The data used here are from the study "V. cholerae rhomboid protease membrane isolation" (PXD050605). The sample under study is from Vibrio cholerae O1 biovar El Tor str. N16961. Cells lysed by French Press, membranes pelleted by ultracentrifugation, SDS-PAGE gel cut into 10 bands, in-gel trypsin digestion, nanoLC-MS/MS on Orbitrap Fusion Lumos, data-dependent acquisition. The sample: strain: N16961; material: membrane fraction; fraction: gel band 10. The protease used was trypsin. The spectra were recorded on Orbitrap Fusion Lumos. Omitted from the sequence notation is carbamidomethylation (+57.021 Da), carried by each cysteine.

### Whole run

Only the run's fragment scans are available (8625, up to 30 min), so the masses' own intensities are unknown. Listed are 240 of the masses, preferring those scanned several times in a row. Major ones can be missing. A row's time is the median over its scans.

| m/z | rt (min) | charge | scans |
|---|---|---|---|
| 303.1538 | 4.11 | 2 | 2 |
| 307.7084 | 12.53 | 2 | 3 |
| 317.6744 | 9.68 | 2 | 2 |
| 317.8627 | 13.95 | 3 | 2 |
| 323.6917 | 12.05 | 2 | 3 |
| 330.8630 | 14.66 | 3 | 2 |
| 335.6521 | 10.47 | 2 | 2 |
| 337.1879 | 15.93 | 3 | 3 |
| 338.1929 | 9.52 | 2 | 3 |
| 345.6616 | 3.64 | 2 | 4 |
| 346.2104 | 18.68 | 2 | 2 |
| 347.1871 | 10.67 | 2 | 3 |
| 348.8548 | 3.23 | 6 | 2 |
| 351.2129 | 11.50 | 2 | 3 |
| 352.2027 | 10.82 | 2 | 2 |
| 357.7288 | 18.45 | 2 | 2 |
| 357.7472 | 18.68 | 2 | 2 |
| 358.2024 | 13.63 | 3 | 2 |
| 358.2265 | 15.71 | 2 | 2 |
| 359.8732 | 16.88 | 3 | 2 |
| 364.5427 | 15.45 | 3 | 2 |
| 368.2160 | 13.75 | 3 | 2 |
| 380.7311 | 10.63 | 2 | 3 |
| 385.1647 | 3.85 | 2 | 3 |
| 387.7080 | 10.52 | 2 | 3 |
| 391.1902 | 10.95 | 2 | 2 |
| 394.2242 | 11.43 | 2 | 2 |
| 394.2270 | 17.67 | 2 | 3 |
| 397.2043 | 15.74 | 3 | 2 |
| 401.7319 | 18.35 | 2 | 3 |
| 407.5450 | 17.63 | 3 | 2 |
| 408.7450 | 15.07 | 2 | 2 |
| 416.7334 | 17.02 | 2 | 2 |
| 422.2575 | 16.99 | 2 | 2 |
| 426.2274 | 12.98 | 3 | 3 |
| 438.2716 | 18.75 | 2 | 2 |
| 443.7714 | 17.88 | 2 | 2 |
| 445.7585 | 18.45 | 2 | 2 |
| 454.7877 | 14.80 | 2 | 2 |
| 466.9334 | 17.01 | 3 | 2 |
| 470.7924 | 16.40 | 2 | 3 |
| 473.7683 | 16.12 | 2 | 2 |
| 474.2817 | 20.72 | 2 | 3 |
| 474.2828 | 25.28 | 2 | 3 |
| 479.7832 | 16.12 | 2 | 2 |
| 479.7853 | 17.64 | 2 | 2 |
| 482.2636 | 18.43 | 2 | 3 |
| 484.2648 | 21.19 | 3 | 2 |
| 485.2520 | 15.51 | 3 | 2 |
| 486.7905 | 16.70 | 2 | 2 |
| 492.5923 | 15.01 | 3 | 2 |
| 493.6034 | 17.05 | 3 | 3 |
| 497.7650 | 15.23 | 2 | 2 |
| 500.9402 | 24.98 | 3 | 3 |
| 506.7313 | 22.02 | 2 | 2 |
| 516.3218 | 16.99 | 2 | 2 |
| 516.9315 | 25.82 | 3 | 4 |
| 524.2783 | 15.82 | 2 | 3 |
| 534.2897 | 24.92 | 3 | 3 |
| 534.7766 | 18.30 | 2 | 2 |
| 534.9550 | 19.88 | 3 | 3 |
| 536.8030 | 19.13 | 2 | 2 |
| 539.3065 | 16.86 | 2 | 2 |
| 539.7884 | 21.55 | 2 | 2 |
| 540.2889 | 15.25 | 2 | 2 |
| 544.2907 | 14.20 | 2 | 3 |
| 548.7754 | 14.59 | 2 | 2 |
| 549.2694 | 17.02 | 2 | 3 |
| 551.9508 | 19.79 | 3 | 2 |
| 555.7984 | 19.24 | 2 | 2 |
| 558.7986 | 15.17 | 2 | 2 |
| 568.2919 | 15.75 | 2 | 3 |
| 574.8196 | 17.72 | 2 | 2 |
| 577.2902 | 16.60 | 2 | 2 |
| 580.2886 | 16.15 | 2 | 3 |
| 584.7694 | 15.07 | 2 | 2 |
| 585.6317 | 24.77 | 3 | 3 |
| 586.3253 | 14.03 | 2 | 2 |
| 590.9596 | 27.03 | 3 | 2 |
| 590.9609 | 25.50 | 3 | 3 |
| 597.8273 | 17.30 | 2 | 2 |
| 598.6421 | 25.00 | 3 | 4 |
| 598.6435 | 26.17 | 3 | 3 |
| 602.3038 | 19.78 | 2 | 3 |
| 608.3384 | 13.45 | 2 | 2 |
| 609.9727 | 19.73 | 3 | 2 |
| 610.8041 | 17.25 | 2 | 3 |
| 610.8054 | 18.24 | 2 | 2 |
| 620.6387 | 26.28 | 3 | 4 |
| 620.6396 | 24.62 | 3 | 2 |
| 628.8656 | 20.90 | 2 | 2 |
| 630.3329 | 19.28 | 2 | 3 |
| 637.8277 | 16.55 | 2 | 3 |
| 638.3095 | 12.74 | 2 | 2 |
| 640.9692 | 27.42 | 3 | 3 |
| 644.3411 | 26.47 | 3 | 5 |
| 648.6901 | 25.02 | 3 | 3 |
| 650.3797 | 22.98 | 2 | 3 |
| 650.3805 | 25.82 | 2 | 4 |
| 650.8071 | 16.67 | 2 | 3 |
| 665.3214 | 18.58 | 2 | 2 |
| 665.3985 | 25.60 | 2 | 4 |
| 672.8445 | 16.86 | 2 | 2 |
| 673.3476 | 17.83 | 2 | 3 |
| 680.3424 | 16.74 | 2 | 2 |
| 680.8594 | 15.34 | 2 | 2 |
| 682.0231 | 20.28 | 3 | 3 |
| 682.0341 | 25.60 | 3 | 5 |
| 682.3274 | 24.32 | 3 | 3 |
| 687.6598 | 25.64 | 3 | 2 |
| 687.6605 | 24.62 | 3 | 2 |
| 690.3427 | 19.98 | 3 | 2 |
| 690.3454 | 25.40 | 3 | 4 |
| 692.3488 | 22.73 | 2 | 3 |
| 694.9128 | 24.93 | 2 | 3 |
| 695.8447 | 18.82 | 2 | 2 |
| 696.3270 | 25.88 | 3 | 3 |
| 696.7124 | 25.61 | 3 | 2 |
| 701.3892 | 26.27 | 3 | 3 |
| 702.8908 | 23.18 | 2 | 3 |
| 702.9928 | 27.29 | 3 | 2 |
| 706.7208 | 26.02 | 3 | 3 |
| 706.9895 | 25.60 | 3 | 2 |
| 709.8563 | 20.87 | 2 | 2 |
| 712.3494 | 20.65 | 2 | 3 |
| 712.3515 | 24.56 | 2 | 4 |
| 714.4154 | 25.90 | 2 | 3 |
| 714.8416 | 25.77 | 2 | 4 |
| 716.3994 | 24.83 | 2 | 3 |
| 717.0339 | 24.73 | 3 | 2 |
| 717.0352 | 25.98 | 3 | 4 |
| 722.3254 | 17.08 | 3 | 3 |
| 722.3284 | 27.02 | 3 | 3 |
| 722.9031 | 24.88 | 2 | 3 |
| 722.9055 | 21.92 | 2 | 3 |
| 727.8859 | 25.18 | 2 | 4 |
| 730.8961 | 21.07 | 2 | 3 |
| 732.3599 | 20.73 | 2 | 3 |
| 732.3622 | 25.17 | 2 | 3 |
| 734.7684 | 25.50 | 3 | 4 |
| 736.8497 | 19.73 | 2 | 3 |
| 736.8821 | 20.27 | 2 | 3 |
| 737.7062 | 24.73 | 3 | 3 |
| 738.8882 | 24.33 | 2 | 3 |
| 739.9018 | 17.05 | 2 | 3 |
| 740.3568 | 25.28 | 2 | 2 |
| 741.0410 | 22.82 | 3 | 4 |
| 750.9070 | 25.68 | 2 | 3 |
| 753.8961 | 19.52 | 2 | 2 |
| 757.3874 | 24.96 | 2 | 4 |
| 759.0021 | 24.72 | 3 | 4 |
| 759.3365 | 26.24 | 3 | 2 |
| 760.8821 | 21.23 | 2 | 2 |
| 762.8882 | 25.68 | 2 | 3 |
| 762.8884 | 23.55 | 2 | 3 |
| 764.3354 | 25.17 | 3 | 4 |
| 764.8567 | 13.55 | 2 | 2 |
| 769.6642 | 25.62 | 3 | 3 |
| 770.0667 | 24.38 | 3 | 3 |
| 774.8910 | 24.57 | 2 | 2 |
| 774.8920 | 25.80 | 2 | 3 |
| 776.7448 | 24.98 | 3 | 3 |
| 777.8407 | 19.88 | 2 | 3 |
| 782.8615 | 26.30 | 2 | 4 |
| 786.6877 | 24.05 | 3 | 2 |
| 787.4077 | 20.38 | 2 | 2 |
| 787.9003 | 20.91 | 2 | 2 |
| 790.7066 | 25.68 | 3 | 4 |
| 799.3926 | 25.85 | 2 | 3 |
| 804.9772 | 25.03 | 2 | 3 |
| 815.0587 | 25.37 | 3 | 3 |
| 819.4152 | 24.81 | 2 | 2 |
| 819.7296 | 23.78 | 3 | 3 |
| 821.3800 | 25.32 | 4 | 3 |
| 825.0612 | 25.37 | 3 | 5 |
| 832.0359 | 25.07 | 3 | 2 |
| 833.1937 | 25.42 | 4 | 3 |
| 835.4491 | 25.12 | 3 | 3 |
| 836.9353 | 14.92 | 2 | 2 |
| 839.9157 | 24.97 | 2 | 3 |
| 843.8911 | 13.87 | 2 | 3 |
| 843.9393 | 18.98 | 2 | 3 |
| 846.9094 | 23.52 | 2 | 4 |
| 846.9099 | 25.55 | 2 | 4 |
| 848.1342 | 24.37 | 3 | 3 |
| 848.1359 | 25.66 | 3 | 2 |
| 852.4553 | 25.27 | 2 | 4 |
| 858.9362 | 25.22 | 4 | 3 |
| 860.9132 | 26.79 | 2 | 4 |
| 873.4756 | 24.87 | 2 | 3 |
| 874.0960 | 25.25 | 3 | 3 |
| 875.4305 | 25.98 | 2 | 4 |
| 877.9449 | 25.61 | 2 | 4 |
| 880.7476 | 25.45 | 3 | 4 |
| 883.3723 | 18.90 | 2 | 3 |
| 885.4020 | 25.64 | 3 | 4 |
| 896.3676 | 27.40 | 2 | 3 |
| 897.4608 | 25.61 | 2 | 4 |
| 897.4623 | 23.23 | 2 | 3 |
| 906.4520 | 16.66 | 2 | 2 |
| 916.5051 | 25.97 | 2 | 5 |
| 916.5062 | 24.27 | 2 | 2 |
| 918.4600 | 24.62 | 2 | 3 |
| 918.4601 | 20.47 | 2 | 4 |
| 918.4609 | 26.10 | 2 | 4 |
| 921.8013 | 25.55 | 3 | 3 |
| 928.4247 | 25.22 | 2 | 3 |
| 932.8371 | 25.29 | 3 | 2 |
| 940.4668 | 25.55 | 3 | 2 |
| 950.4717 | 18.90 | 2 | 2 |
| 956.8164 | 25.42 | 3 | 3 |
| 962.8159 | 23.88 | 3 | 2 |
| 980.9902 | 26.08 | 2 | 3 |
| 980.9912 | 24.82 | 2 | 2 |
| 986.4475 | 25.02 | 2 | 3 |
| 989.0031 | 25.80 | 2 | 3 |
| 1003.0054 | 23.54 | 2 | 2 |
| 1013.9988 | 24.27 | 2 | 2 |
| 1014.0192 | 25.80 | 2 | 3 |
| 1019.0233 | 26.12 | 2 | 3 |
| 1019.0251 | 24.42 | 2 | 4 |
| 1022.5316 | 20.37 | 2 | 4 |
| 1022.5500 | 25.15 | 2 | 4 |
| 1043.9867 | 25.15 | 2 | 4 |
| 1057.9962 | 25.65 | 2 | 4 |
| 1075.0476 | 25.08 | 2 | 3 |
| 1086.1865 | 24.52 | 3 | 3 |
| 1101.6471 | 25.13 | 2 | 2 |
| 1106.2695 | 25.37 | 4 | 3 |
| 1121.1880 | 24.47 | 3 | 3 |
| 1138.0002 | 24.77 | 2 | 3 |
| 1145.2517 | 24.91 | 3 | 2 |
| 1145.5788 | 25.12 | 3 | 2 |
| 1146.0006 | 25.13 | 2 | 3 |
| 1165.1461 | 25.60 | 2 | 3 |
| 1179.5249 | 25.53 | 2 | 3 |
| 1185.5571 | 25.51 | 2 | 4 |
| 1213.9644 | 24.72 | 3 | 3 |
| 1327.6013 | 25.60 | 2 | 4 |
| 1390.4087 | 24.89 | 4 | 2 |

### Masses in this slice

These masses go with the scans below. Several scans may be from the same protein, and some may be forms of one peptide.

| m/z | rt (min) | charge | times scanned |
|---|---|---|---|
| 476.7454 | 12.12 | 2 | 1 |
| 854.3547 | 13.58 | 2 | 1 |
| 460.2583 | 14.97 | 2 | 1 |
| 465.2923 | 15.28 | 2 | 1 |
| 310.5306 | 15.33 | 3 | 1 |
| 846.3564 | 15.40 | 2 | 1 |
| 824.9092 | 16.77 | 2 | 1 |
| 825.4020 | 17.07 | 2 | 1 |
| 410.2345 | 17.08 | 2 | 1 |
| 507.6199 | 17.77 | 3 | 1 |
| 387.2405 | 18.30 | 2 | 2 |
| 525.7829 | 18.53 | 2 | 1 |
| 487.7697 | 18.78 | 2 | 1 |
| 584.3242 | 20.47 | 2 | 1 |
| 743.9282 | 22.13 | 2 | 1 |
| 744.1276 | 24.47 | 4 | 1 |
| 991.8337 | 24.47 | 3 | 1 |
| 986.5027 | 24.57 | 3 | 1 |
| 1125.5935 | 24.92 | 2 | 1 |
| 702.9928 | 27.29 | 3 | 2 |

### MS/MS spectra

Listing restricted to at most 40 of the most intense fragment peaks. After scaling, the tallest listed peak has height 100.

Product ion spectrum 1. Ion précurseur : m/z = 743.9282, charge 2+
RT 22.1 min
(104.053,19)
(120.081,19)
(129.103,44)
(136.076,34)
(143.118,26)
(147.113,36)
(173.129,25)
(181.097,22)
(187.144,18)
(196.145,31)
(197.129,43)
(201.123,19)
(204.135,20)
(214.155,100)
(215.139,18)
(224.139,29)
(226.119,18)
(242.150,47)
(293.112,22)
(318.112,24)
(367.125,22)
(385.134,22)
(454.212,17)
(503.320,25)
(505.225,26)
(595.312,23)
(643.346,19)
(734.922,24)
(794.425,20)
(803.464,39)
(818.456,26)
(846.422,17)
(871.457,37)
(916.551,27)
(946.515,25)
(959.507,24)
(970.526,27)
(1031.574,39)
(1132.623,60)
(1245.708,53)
Assigned peaks:
147.113	y(1) +K
503.320	y(5)
803.464	y(8) +NSV
916.551	y(9) +I
1031.574	y(10) +D
1132.623	y(11) +T
1245.708	y(12) +I
242.150	b(2) +QI
129.103	y(1)-H2O
224.139	b(2)-H2O
214.155	a(2)
734.922	parent-H2O 2+
187.144	int. IT-CO
197.129	int. IT-H2O
215.139	int. IT
Peptide call: QIITDINSVAATIK
Posterior probability: 0.99
Source protein: Methyl-accepting chemotaxis protein (VC_0098, Q9KVP3)

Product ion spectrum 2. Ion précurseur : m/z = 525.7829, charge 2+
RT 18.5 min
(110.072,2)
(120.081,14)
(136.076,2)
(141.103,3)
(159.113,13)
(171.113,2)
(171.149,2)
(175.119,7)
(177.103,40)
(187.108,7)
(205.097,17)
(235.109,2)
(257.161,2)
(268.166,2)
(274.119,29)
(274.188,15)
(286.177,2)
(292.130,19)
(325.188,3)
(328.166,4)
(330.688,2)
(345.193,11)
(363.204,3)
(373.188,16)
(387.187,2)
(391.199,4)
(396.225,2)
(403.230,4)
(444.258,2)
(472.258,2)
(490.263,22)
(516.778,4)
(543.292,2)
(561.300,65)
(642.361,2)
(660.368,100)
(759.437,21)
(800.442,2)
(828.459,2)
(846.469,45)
Assigned peaks:
175.119	y(1) +R
274.188	y(2) +V
403.230	y(3) +E
660.368	y(6) +VAS
330.688	y(6) 2+
759.437	y(7) +V
846.469	y(8) +S
205.097	b(2) +GF
292.130	b(3) +S
391.199	b(4) +V
490.263	b(5) +V
561.300	b(6) +A
257.161	y(2)-NH3
642.361	y(6)-H2O
828.459	y(8)-H2O
274.119	b(3)-H2O
373.188	b(4)-H2O
472.258	b(5)-H2O
543.292	b(6)-H2O
177.103	a(2)
363.204	a(4)
516.778	parent-H2O 2+
159.113	int. SV-CO
171.113	int. VA
187.108	int. SV
235.109	int. FS
268.166	int. SVV-H2O
286.177	int. SVV
387.187	int. VASE
120.081	Imm-F
Peptide call: GFSVVASEVR
Posterior probability: 0.99
Source protein: Methyl-accepting chemotaxis protein (VC_0098, Q9KVP3)

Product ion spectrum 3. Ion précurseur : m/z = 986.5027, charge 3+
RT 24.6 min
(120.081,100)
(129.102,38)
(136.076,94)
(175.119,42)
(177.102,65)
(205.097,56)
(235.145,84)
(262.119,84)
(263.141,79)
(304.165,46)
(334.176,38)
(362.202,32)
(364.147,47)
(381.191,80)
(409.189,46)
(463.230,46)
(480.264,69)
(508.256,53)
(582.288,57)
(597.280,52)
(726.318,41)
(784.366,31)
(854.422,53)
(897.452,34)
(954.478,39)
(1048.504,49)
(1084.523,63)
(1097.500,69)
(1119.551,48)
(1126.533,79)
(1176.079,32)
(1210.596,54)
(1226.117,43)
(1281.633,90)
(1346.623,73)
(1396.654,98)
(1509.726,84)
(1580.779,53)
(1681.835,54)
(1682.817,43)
Assigned peaks:
175.119	y(1) +R
597.280	y(4) +YMQ
726.318	y(5) +E
854.422	y(6) +K
1097.500	y(8) +NE
1210.596	y(9) +L
1281.633	y(10) +A
1396.654	y(11) +D
1509.726	y(12) +I
1580.779	y(13) +A
1681.835	y(14) +T
1048.504	y(18) 2+
1119.551	y(20) 2+ +AA
1176.079	y(21) 2+ +I
205.097	b(2) +GF
262.119	b(3) +G
409.189	b(4) +F
508.256	b(5) +V
177.102	a(2)
381.191	a(4)
480.264	a(5)
304.165	int. GFV
120.081	Imm-F
136.076	Imm-Y
Peptide call: GFGFVVIAASQAQTAIDALNEKEYMQR
Posterior probability: 0.99
Source protein: RNA-binding protein (VC_0159, Q9KVI6)
Another precursor seems to contribute: VYAEYGYGDGTTLGYTNK, 2+, precursor 986.45. Ions: b(2) 263.141, b(3) 334.176, y(3) 362.202, y(5) 582.288, y(11) 1126.533, y(13) 1346.623

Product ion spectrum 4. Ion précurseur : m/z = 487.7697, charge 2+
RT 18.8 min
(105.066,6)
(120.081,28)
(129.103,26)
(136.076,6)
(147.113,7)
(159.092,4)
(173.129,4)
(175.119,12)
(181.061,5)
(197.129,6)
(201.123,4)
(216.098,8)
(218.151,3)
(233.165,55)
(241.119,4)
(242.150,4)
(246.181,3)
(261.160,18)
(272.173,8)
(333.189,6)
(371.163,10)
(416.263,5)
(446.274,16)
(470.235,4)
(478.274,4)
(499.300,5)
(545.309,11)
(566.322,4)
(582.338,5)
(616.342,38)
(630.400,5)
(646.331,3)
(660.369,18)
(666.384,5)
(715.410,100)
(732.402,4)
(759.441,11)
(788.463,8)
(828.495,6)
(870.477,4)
Assigned peaks:
147.113	y(1) +K
446.274	y(3) +WI
630.400	y(5) +AI
759.441	y(6) +E
216.098	b(2) +SQ
129.103	y(1)-H2O
870.477	y(7)-NH3
159.092	Imm-W
Peptide call: SQEAIWIK
Posterior probability: 0.90
Source protein: Methyl-accepting chemotaxis protein (VC_0098, Q9KVP3)

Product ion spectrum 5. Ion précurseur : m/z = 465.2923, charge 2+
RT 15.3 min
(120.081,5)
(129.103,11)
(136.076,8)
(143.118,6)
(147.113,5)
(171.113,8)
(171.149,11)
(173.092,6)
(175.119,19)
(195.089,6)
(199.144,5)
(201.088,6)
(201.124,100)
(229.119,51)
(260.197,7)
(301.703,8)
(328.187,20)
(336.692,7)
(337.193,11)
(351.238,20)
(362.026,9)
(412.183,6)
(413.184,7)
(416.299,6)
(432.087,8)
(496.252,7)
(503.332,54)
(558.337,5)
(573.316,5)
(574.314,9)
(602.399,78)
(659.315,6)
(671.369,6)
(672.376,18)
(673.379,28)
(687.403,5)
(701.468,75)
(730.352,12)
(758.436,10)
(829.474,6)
Assigned peaks:
175.119	y(1) +R
416.299	y(3) +IK
503.332	y(4) +S
602.399	y(5) +V
301.703	y(5) 2+
701.468	y(6) +V
351.238	y(6) 2+
229.119	b(2) +DI
328.187	b(3) +V
201.124	a(2)
171.149	int. VV-CO
199.144	int. VV
Peptide call: DIVVSIKR
Posterior probability: 0.99
Source protein: Methyl-accepting chemotaxis protein (VC_0098, Q9KVP3)

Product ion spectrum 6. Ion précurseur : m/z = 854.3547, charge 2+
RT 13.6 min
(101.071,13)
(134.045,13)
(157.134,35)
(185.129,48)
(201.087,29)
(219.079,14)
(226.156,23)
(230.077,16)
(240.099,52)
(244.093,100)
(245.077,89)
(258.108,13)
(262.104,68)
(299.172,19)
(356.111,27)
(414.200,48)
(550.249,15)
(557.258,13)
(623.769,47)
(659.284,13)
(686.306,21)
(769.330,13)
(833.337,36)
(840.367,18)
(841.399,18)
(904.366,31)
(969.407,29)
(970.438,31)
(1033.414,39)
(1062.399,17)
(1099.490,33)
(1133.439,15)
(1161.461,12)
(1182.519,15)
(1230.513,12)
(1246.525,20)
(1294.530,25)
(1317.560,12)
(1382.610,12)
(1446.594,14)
Assigned peaks:
134.045	y(1) +D
262.104	y(2) +Q
185.129	b(2) +IA
299.172	b(3) +N
414.200	b(4) +D
841.399	b(8)
970.438	b(9) +E
1099.490	b(10) +E
550.249	b(10) 2+
1246.525	b(11) +M[+15.9949]
623.769	b(11) 2+
1317.560	b(12) +A
659.284	b(12) 2+
1446.594	b(13) +E
244.093	y(2)-H2O
245.077	y(2)-NH3
1230.513	y(11)-CH4SO
1382.610	b(13)-CH4SO
157.134	a(2)
201.087	int. AE
219.079	int. M[+15.9949]A
226.156	int. PK
230.077	int. ND
240.099	int. EQ-H2O
258.108	int. EQ
557.258	int. PKSDE
101.071	Imm-Q
Peptide call: IANDPKSDEEM[+15.9949]AEQD
Posterior probability: 0.99
Source protein: RNA-binding protein (VC_0159, Q9KVI6)

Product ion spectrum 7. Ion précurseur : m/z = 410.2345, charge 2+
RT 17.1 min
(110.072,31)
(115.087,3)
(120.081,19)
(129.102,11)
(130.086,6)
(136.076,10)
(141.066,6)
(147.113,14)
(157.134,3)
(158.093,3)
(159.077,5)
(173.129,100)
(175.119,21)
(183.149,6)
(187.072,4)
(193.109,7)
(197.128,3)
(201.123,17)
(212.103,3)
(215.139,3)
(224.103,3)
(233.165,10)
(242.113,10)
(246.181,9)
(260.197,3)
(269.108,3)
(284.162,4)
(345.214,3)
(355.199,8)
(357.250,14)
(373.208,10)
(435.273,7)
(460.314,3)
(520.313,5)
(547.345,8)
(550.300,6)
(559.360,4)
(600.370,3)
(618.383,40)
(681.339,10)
Assigned peaks:
147.113	y(1) +K
260.197	y(2) +I
357.250	y(3) +P
520.313	y(4) +Y
187.072	b(2) +AD
129.102	y(1)-H2O
130.086	y(1)-NH3
159.077	a(2)
136.076	Imm-Y
Peptide call: ADLYPIK
Posterior probability: 0.90
Source protein: Methyl-accepting chemotaxis protein (VC_0098, Q9KVP3)

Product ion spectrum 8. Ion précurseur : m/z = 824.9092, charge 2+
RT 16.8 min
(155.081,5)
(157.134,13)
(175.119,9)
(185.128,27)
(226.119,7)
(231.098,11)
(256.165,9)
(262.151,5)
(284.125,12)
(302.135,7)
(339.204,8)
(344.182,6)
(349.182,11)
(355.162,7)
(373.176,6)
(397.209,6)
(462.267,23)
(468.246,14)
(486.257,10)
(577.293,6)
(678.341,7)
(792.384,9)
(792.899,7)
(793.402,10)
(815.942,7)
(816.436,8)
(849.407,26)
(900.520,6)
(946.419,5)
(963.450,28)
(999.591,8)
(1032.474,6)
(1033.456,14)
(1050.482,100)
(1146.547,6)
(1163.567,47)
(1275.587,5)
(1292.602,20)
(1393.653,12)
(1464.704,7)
Assigned peaks:
175.119	y(1) +R
262.151	y(2) +S
349.182	y(3) +S
462.267	y(4) +L
577.293	y(5) +D
678.341	y(6) +T
792.384	y(7) +N
849.407	y(8) +G
963.450	y(9) +N
1050.482	y(10) +S
1163.567	y(11) +I
1292.602	y(12) +E
1393.653	y(13) +T
1464.704	y(14) +A
185.128	b(2) +LA
256.165	b(3) +A
486.257	b(5) +TE
946.419	y(9)-NH3
1032.474	y(10)-H2O
1033.456	y(10)-NH3
1146.547	y(11)-NH3
1275.587	y(12)-NH3
339.204	b(4)-H2O
468.246	b(5)-H2O
157.134	a(2)
231.098	int. TE
284.125	int. ATE-H2O
302.135	int. ATE
344.182	int. TEI
Peptide call: LAATEISNGNTDLSSR
Posterior probability: 0.99
Source protein: Methyl-accepting chemotaxis protein (VC_0098, Q9KVP3)

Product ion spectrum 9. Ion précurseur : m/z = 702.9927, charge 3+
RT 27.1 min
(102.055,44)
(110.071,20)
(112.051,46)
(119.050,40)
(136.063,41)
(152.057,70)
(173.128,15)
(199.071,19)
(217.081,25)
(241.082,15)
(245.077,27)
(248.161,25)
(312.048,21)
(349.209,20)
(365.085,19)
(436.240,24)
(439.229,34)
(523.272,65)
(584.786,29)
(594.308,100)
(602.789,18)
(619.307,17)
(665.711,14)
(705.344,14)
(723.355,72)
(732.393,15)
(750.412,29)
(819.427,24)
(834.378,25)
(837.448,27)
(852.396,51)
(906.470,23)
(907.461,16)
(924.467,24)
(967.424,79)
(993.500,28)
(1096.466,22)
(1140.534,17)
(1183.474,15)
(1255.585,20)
Assigned peaks:
248.161	y(2) +TK
349.209	y(3) +T
436.240	y(4) +S
523.272	y(5) +S
594.308	y(6) +A
723.355	y(7) +E
852.396	y(8) +E
967.424	y(9) +D
1096.466	y(10) +E
439.229	b(4)
750.412	b(7) +PTL
837.448	b(8) +S
924.467	b(9) +S
1255.585	b(12) +SED
705.344	y(7)-H2O
834.378	y(8)-H2O
732.393	b(7)-H2O
819.427	b(8)-H2O
906.470	b(9)-H2O
993.500	b(10)-H2O
173.128	a(2)
199.071	int. SE-H2O
217.081	int. SE
245.077	int. ED
102.055	Imm-E
110.071	Imm-H
Peptide call: LSTHPTLSSSEDEEASSTTK
Posterior probability: 0.99
Source protein: RNA-binding protein (VC_0159, Q9KVI6)

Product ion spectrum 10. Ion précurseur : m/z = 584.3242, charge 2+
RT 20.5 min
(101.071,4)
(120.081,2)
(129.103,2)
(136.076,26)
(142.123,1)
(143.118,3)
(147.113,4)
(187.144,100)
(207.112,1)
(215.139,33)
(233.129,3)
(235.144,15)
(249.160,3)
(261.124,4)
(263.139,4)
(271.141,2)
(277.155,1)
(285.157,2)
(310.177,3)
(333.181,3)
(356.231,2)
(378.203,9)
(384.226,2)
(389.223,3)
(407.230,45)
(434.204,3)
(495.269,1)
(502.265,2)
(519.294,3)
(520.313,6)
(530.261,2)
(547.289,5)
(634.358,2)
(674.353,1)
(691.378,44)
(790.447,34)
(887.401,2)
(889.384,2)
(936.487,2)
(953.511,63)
Assigned peaks:
147.113	y(1) +K
310.177	y(2) +Y
407.230	y(3) +P
520.313	y(4) +L
634.358	y(5) +N
691.378	y(6) +G
790.447	y(7) +V
953.511	y(8) +Y
215.139	b(2) +TL
378.203	b(3) +Y
129.103	y(1)-H2O
674.353	y(6)-NH3
936.487	y(8)-NH3
187.144	a(2)
233.129	int. PY-CO
235.144	int. YV-CO
249.160	int. LY-CO
261.124	int. PY
263.139	int. YV
271.141	int. VGN
277.155	int. LY
285.157	int. GNL
384.226	int. VGNL
434.204	int. YVGN
136.076	Imm-Y
Peptide call: TLYVGNLPYK
Posterior probability: 0.99
Source protein: RNA-binding protein (VC_0159, Q9KVI6)

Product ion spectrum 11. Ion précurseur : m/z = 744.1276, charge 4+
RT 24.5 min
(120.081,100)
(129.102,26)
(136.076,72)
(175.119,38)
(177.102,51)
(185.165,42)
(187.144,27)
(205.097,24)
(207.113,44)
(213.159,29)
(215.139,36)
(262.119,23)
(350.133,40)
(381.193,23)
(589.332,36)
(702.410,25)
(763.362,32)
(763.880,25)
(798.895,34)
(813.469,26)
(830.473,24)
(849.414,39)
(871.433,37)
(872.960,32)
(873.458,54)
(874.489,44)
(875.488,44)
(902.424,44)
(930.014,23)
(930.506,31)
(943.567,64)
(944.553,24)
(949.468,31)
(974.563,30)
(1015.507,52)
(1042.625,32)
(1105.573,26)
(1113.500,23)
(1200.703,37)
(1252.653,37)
Compared with scan 3, the neutral mass is about 16.00 Da heavier. Recurring here: scan 3's b(2), b(3) and y(1). Moved by the same mass: scan 3's y(8) to 1113.500.
Assigned peaks:
175.119	y(1) +R
1113.500	y(8)
798.895	y(13) 2+
849.414	y(14) 2+ +T
205.097	b(2) +GF
262.119	b(3) +G
177.102	a(2)
120.081	Imm-F
136.076	Imm-Y
Peptide call: GFGFVVIAASQAQTAIDALNEKEYM[+15.9949]QR
Posterior probability: 0.90
Source protein: RNA-binding protein (VC_0159, Q9KVI6)

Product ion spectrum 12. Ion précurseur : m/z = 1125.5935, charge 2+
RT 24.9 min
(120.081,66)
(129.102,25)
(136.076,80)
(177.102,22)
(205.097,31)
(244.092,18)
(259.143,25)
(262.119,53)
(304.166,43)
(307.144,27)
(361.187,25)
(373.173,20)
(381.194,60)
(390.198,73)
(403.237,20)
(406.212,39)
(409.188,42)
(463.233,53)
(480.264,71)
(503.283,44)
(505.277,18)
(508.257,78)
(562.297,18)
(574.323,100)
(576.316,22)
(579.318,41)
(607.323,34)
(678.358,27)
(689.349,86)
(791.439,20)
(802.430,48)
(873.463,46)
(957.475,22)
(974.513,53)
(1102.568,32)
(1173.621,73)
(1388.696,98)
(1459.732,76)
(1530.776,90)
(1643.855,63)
Against scan 3, the neutral mass is about 707.31 Da lighter. The peaks in common include scan 3's b(2), b(3), b(4) and b(5). Shifted by that mass: that scan's y(9) to 503.283 (y(4) here), y(10) to 574.323 (y(5) here), y(11) to 689.349 (y(6) here), y(12) to 802.430 (y(7) here), y(13) to 873.463 (y(8) here).
Assigned peaks:
390.198	y(3) +NEK
503.283	y(4) +L
574.323	y(5) +A
689.349	y(6) +D
802.430	y(7) +I
873.463	y(8) +A
974.513	y(9) +T
1102.568	y(10) +Q
1173.621	y(11) +A
1388.696	y(13) +SQ
1459.732	y(14) +A
1530.776	y(15) +A
1643.855	y(16) +I
205.097	b(2) +GF
262.119	b(3) +G
409.188	b(4) +F
508.257	b(5) +V
607.323	b(6) +V
791.439	b(8) +IA
129.102	y(1)-H2O
373.173	y(3)-NH3
957.475	y(9)-NH3
177.102	a(2)
381.194	a(4)
480.264	a(5)
244.092	int. NE
304.166	int. GFV
403.237	int. GFVV
120.081	Imm-F
Peptide call: GFGFVVIAASQAQTAIDALNEK
Posterior probability: 0.99
Source protein: RNA-binding protein (VC_0159, Q9KVI6)

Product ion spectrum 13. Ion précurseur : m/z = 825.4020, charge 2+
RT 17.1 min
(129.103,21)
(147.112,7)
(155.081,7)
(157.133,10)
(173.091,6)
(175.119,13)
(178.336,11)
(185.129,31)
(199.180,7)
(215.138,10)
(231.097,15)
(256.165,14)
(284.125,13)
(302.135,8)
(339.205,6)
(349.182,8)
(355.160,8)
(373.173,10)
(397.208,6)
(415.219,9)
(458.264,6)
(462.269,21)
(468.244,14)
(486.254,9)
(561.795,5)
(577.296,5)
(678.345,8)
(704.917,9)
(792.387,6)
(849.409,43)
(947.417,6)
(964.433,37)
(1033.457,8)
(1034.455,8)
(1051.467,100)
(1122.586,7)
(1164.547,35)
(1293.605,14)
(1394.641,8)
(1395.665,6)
Relative to scan 8, the neutral mass is about 0.99 Da heavier. Shared peaks include scan 8's b(5), y(1), y(3), y(4), y(5), y(6), y(7) and y(8). Shifted by that mass: that scan's y(9) to 964.433, y(10) to 1051.467, y(11) to 1164.547, y(12) to 1293.605, y(13) to 1394.641.
Assigned peaks:
175.119	y(1) +R
349.182	y(3) +SS
462.269	y(4) +L
577.296	y(5) +D
678.345	y(6) +T
792.387	y(7) +N
849.409	y(8) +G
964.433	y(9) +N[+0.9840]
1051.467	y(10) +S
1164.547	y(11) +I
1293.605	y(12) +E
1394.641	y(13) +T
185.129	b(2) +LA
256.165	b(3) +A
486.254	b(5) +TE
947.417	y(9)-NH3
1033.457	y(10)-H2O
339.205	b(4)-H2O
468.244	b(5)-H2O
157.133	a(2)
458.264	a(5)
155.081	int. AT-H2O
173.091	int. AT
231.097	int. TE
284.125	int. ATE-H2O
302.135	int. ATE
373.173	int. AATE
415.219	int. ATEI
1034.455	y(10)-H2O M+1
Peptide call: LAATEISN[+0.9840]GNTDLSSR
Posterior probability: 0.99
Source protein: Methyl-accepting chemotaxis protein (VC_0098, Q9KVP3)

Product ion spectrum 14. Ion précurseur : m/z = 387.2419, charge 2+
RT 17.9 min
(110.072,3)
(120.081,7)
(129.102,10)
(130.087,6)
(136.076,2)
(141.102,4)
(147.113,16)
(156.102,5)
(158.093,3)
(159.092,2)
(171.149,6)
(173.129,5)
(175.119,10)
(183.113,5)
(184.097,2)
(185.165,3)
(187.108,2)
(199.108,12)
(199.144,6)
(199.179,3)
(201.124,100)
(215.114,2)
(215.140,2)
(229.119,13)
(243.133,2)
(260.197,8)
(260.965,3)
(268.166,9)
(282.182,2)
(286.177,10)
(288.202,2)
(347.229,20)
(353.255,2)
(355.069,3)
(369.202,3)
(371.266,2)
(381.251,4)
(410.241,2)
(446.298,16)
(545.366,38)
Relative to scan 5, this peptide measures about 156.10 Da lighter. Shared peaks include scan 5's b(2). Shifted by that mass: that scan's y(3) to 260.197 (y(2) here), y(4) to 347.229 (y(3) here), y(5) to 446.298 (y(4) here), y(6) to 545.366 (y(5) here).
Assigned peaks:
147.113	y(1) +K
260.197	y(2) +I
347.229	y(3) +S
446.298	y(4) +V
545.366	y(5) +V
229.119	b(2) +DI
129.102	y(1)-H2O
130.087	y(1)-NH3
215.140	y(4)-NH3 2+
201.124	a(2)
171.149	int. VV-CO
187.108	int. VS
199.144	int. VV
268.166	int. VVS-H2O
286.177	int. VVS
Peptide call: DIVVSIK
Posterior probability: 0.98
Source protein: Methyl-accepting chemotaxis protein (VC_0098, Q9KVP3)

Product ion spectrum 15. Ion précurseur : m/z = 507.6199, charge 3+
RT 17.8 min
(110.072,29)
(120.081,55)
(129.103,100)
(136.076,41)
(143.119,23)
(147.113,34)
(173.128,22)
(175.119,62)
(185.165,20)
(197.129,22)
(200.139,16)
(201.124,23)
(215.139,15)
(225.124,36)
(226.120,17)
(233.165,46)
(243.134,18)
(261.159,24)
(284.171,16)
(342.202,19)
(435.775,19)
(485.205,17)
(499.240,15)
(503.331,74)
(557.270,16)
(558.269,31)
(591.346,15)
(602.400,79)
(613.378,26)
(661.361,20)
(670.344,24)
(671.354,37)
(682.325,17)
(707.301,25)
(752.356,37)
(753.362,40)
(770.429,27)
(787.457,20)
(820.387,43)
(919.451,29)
Compared with scan 5, the neutral mass is about 591.27 Da heavier. Shared peaks include that scan's y(1), y(4) and y(5). Moved by the same mass: that scan's b(2) to 820.387 (b(8) here), b(3) to 919.451 (b(9) here).
Assigned peaks:
175.119	y(1) +R
503.331	y(4) +SIK
602.400	y(5) +V
707.301	b(7)
820.387	b(8) +I
919.451	b(9) +V
200.139	y(3)-NH3 2+
Peptide call: SGSTMKDIVVSIKR
Posterior probability: 0.90
Source protein: Methyl-accepting chemotaxis protein (VC_0098, Q9KVP3)

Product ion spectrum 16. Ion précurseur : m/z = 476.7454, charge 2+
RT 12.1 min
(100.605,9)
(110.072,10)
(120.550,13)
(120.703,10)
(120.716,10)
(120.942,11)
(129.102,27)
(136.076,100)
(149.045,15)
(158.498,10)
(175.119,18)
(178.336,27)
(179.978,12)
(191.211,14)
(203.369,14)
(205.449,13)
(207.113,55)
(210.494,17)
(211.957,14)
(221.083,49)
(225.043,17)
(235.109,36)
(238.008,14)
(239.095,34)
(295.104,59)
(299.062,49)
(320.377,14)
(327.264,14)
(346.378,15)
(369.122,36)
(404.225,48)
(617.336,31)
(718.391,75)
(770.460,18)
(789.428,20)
Assigned peaks:
175.119	y(1) +R
404.225	y(3) +TQ
617.336	y(5) +NV
718.391	y(6) +T
789.428	y(7) +A
235.109	b(2) +YA
207.113	a(2)
136.076	Imm-Y
Peptide call: YATNVTQR
Posterior probability: 0.99
Source protein: Methyl-accepting chemotaxis protein (VC_0098, Q9KVP3)

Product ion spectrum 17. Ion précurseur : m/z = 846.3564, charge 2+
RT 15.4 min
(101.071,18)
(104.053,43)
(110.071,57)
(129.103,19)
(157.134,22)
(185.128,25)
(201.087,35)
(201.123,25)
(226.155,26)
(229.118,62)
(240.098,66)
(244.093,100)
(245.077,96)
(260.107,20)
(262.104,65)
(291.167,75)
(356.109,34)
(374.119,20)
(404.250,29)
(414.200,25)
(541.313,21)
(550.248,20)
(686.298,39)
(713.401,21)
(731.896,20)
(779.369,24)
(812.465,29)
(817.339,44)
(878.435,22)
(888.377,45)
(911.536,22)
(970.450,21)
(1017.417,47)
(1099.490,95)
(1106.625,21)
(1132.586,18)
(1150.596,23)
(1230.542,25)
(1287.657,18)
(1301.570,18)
Against scan 6, this peptide measures about 16.00 Da lighter. Recurring here: that scan's b(2), b(4), b(9), b(10), b(10) 2+ and y(2). Shifted by that mass: scan 6's b(11) to 1230.542, b(12) to 1301.570.
Assigned peaks:
262.104	y(2) +QD
185.128	b(2) +IA
414.200	b(4) +ND
970.450	b(9)
1099.490	b(10) +E
550.248	b(10) 2+
1230.542	b(11) +M
1301.570	b(12) +A
244.093	y(2)-H2O
245.077	y(2)-NH3
374.119	y(3)-NH3
157.134	a(2)
686.298	int. PKSDEE
101.071	Imm-Q
104.053	Imm-M
Peptide call: IANDPKSDEEMAEQD
Posterior probability: 0.99
Source protein: RNA-binding protein (VC_0159, Q9KVI6)
Another precursor seems to contribute: VELENGHVVTAHISGK, 2+, precursor 845.45. Ions: b(2) 229.118, y(3) 291.167, y(4) 404.250, y(5) 541.313, b(7) 779.369, y(8) 812.465, b(8) 878.435, y(9) 911.536

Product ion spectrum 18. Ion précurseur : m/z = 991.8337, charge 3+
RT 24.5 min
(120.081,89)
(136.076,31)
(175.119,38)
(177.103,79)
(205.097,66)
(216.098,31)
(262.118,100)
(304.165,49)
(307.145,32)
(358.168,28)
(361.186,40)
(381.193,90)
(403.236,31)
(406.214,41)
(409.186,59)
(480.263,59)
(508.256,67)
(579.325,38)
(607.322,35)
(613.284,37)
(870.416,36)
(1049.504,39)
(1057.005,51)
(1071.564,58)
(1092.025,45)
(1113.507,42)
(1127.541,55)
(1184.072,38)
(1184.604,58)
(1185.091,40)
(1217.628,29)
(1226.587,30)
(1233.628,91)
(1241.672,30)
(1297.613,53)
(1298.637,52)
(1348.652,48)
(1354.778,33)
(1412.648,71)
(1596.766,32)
The same neutral mass as scan 11, at another charge and at about the same time. Recurring here: scan 11's b(2), b(3), y(1) and y(8).
Assigned peaks:
175.119	y(1) +R
613.284	y(4) +YM[+15.9949]Q
307.145	y(4) 2+
870.416	y(6) +KE
1113.507	y(8) +NE
1226.587	y(9) +L
1297.613	y(10) +A
1412.648	y(11) +D
1596.766	y(13) +AI
1092.025	y(19) 2+
1127.541	y(20) 2+ +A
1184.072	y(21) 2+ +I
1233.628	y(22) 2+ +V
205.097	b(2) +GF
262.118	b(3) +G
409.186	b(4) +F
508.256	b(5) +V
607.322	b(6) +V
1049.504	y(8)-CH4SO
1348.652	y(11)-CH4SO
177.103	a(2)
381.193	a(4)
480.263	a(5)
579.325	a(6)
216.098	int. SQ
304.165	int. GFV
403.236	int. GFVV
120.081	Imm-F
136.076	Imm-Y
Peptide call: GFGFVVIAASQAQTAIDALNEKEYM[+15.9949]QR
Posterior probability: 0.99
Source protein: RNA-binding protein (VC_0159, Q9KVI6)

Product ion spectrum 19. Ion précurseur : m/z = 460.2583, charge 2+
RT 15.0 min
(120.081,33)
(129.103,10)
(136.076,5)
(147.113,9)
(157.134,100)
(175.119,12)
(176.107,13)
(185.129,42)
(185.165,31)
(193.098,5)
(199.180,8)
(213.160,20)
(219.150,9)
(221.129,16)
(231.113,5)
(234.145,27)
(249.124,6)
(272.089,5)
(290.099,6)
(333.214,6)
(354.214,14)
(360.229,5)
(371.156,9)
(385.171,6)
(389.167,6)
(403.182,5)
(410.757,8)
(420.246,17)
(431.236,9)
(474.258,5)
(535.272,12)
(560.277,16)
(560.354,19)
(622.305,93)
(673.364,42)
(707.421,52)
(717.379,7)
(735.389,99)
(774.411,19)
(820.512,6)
Assigned peaks:
147.113	y(1) +K
234.145	y(2) +S
333.214	y(3) +V
420.246	y(4) +S
535.272	y(5) +D
622.305	y(6) +S
735.389	y(7) +I
185.129	b(2) +AL
129.103	y(1)-H2O
717.379	y(7)-H2O
157.134	a(2)
272.089	int. SDS-H2O
290.099	int. SDS
389.167	int. SDSV
403.182	int. ISDS
Peptide call: ALISDSVSK
Posterior probability: 0.99
Source protein: Methyl-accepting chemotaxis protein (VC_0098, Q9KVP3)
Another precursor seems to contribute: FTLEQQR, 2+, precursor 461.24. Ions: y(1) 175.119, b(2) 249.124, y(3) 431.236, y(4) 560.277, y(5) 673.364, y(6) 774.411

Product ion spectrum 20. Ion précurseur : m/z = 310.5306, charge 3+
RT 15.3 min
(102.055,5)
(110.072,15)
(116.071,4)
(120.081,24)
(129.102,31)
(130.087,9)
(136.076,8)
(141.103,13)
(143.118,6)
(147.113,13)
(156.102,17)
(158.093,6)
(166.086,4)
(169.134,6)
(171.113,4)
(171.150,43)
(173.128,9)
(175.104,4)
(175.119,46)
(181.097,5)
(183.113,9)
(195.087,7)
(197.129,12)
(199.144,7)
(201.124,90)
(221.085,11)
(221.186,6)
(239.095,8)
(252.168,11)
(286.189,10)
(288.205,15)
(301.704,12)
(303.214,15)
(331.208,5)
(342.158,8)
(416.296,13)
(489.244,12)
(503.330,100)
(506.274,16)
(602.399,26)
Same neutral mass as scan 5, in a different charge state and at about the same time. Recurring here: scan 5's y(1), y(3), y(4), y(5) and y(5) 2+.
Assigned peaks:
175.119	y(1) +R
303.214	y(2) +K
416.296	y(3) +I
503.330	y(4) +S
252.168	y(4) 2+
602.399	y(5) +V
301.704	y(5) 2+
158.093	y(1)-NH3
286.189	y(2)-NH3
201.124	a(2)
171.150	int. VV-CO
199.144	int. VV
Peptide call: DIVVSIKR
Posterior probability: 0.99
Source protein: Methyl-accepting chemotaxis protein (VC_0098, Q9KVP3)

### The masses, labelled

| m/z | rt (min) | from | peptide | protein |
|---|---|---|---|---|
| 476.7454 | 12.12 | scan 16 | YATNVTQR | Methyl-accepting chemotaxis protein (Q9KVP3) |
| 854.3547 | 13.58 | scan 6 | IANDPKSDEEM[+15.9949]AEQD | RNA-binding protein (Q9KVI6) |
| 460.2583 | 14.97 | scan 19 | ALISDSVSK | Methyl-accepting chemotaxis protein (Q9KVP3) |
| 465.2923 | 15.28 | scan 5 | DIVVSIKR | Methyl-accepting chemotaxis protein (Q9KVP3) |
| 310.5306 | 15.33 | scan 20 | DIVVSIKR | Methyl-accepting chemotaxis protein (Q9KVP3) |
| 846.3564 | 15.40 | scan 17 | IANDPKSDEEMAEQD | RNA-binding protein (Q9KVI6) |
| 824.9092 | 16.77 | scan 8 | LAATEISNGNTDLSSR | Methyl-accepting chemotaxis protein (Q9KVP3) |
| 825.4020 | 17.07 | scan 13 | LAATEISN[+0.9840]GNTDLSSR | Methyl-accepting chemotaxis protein (Q9KVP3) |
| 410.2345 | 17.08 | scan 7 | ADLYPIK | Methyl-accepting chemotaxis protein (Q9KVP3) |
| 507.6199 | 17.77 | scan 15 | SGSTMKDIVVSIKR | Methyl-accepting chemotaxis protein (Q9KVP3) |
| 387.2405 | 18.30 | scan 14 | DIVVSIK | Methyl-accepting chemotaxis protein (Q9KVP3) |
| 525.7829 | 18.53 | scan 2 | GFSVVASEVR | Methyl-accepting chemotaxis protein (Q9KVP3) |
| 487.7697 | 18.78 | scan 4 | SQEAIWIK | Methyl-accepting chemotaxis protein (Q9KVP3) |
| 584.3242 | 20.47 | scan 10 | TLYVGNLPYK | RNA-binding protein (Q9KVI6) |
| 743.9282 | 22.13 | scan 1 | QIITDINSVAATIK | Methyl-accepting chemotaxis protein (Q9KVP3) |
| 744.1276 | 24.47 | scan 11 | GFGFVVIAASQAQTAIDALNEKEYM[+15.9949]QR | RNA-binding protein (Q9KVI6) |
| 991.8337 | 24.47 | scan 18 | GFGFVVIAASQAQTAIDALNEKEYM[+15.9949]QR | RNA-binding protein (Q9KVI6) |
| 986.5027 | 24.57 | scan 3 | GFGFVVIAASQAQTAIDALNEKEYMQR | RNA-binding protein (Q9KVI6) |
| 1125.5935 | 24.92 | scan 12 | GFGFVVIAASQAQTAIDALNEK | RNA-binding protein (Q9KVI6) |
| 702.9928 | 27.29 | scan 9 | LSTHPTLSSSEDEEASSTTK | RNA-binding protein (Q9KVI6) |

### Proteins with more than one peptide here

- Scans 1, 2, 4, 5, 7, 8, 13, 14, 15, 16, 19 and 20: 10 peptides of Methyl-accepting chemotaxis protein (VC_0098, Q9KVP3). These scans cover residues 144-158, 292-299, 346-375, 476-485, 500-508 and 519-532 of its 659 residues.
- Scans 3, 6, 9, 10, 11, 12, 17 and 18: 5 peptides of RNA-binding protein (VC_0159, Q9KVI6). These scans cover residues 45-74, 106-132 and 138-152 of its 152 residues.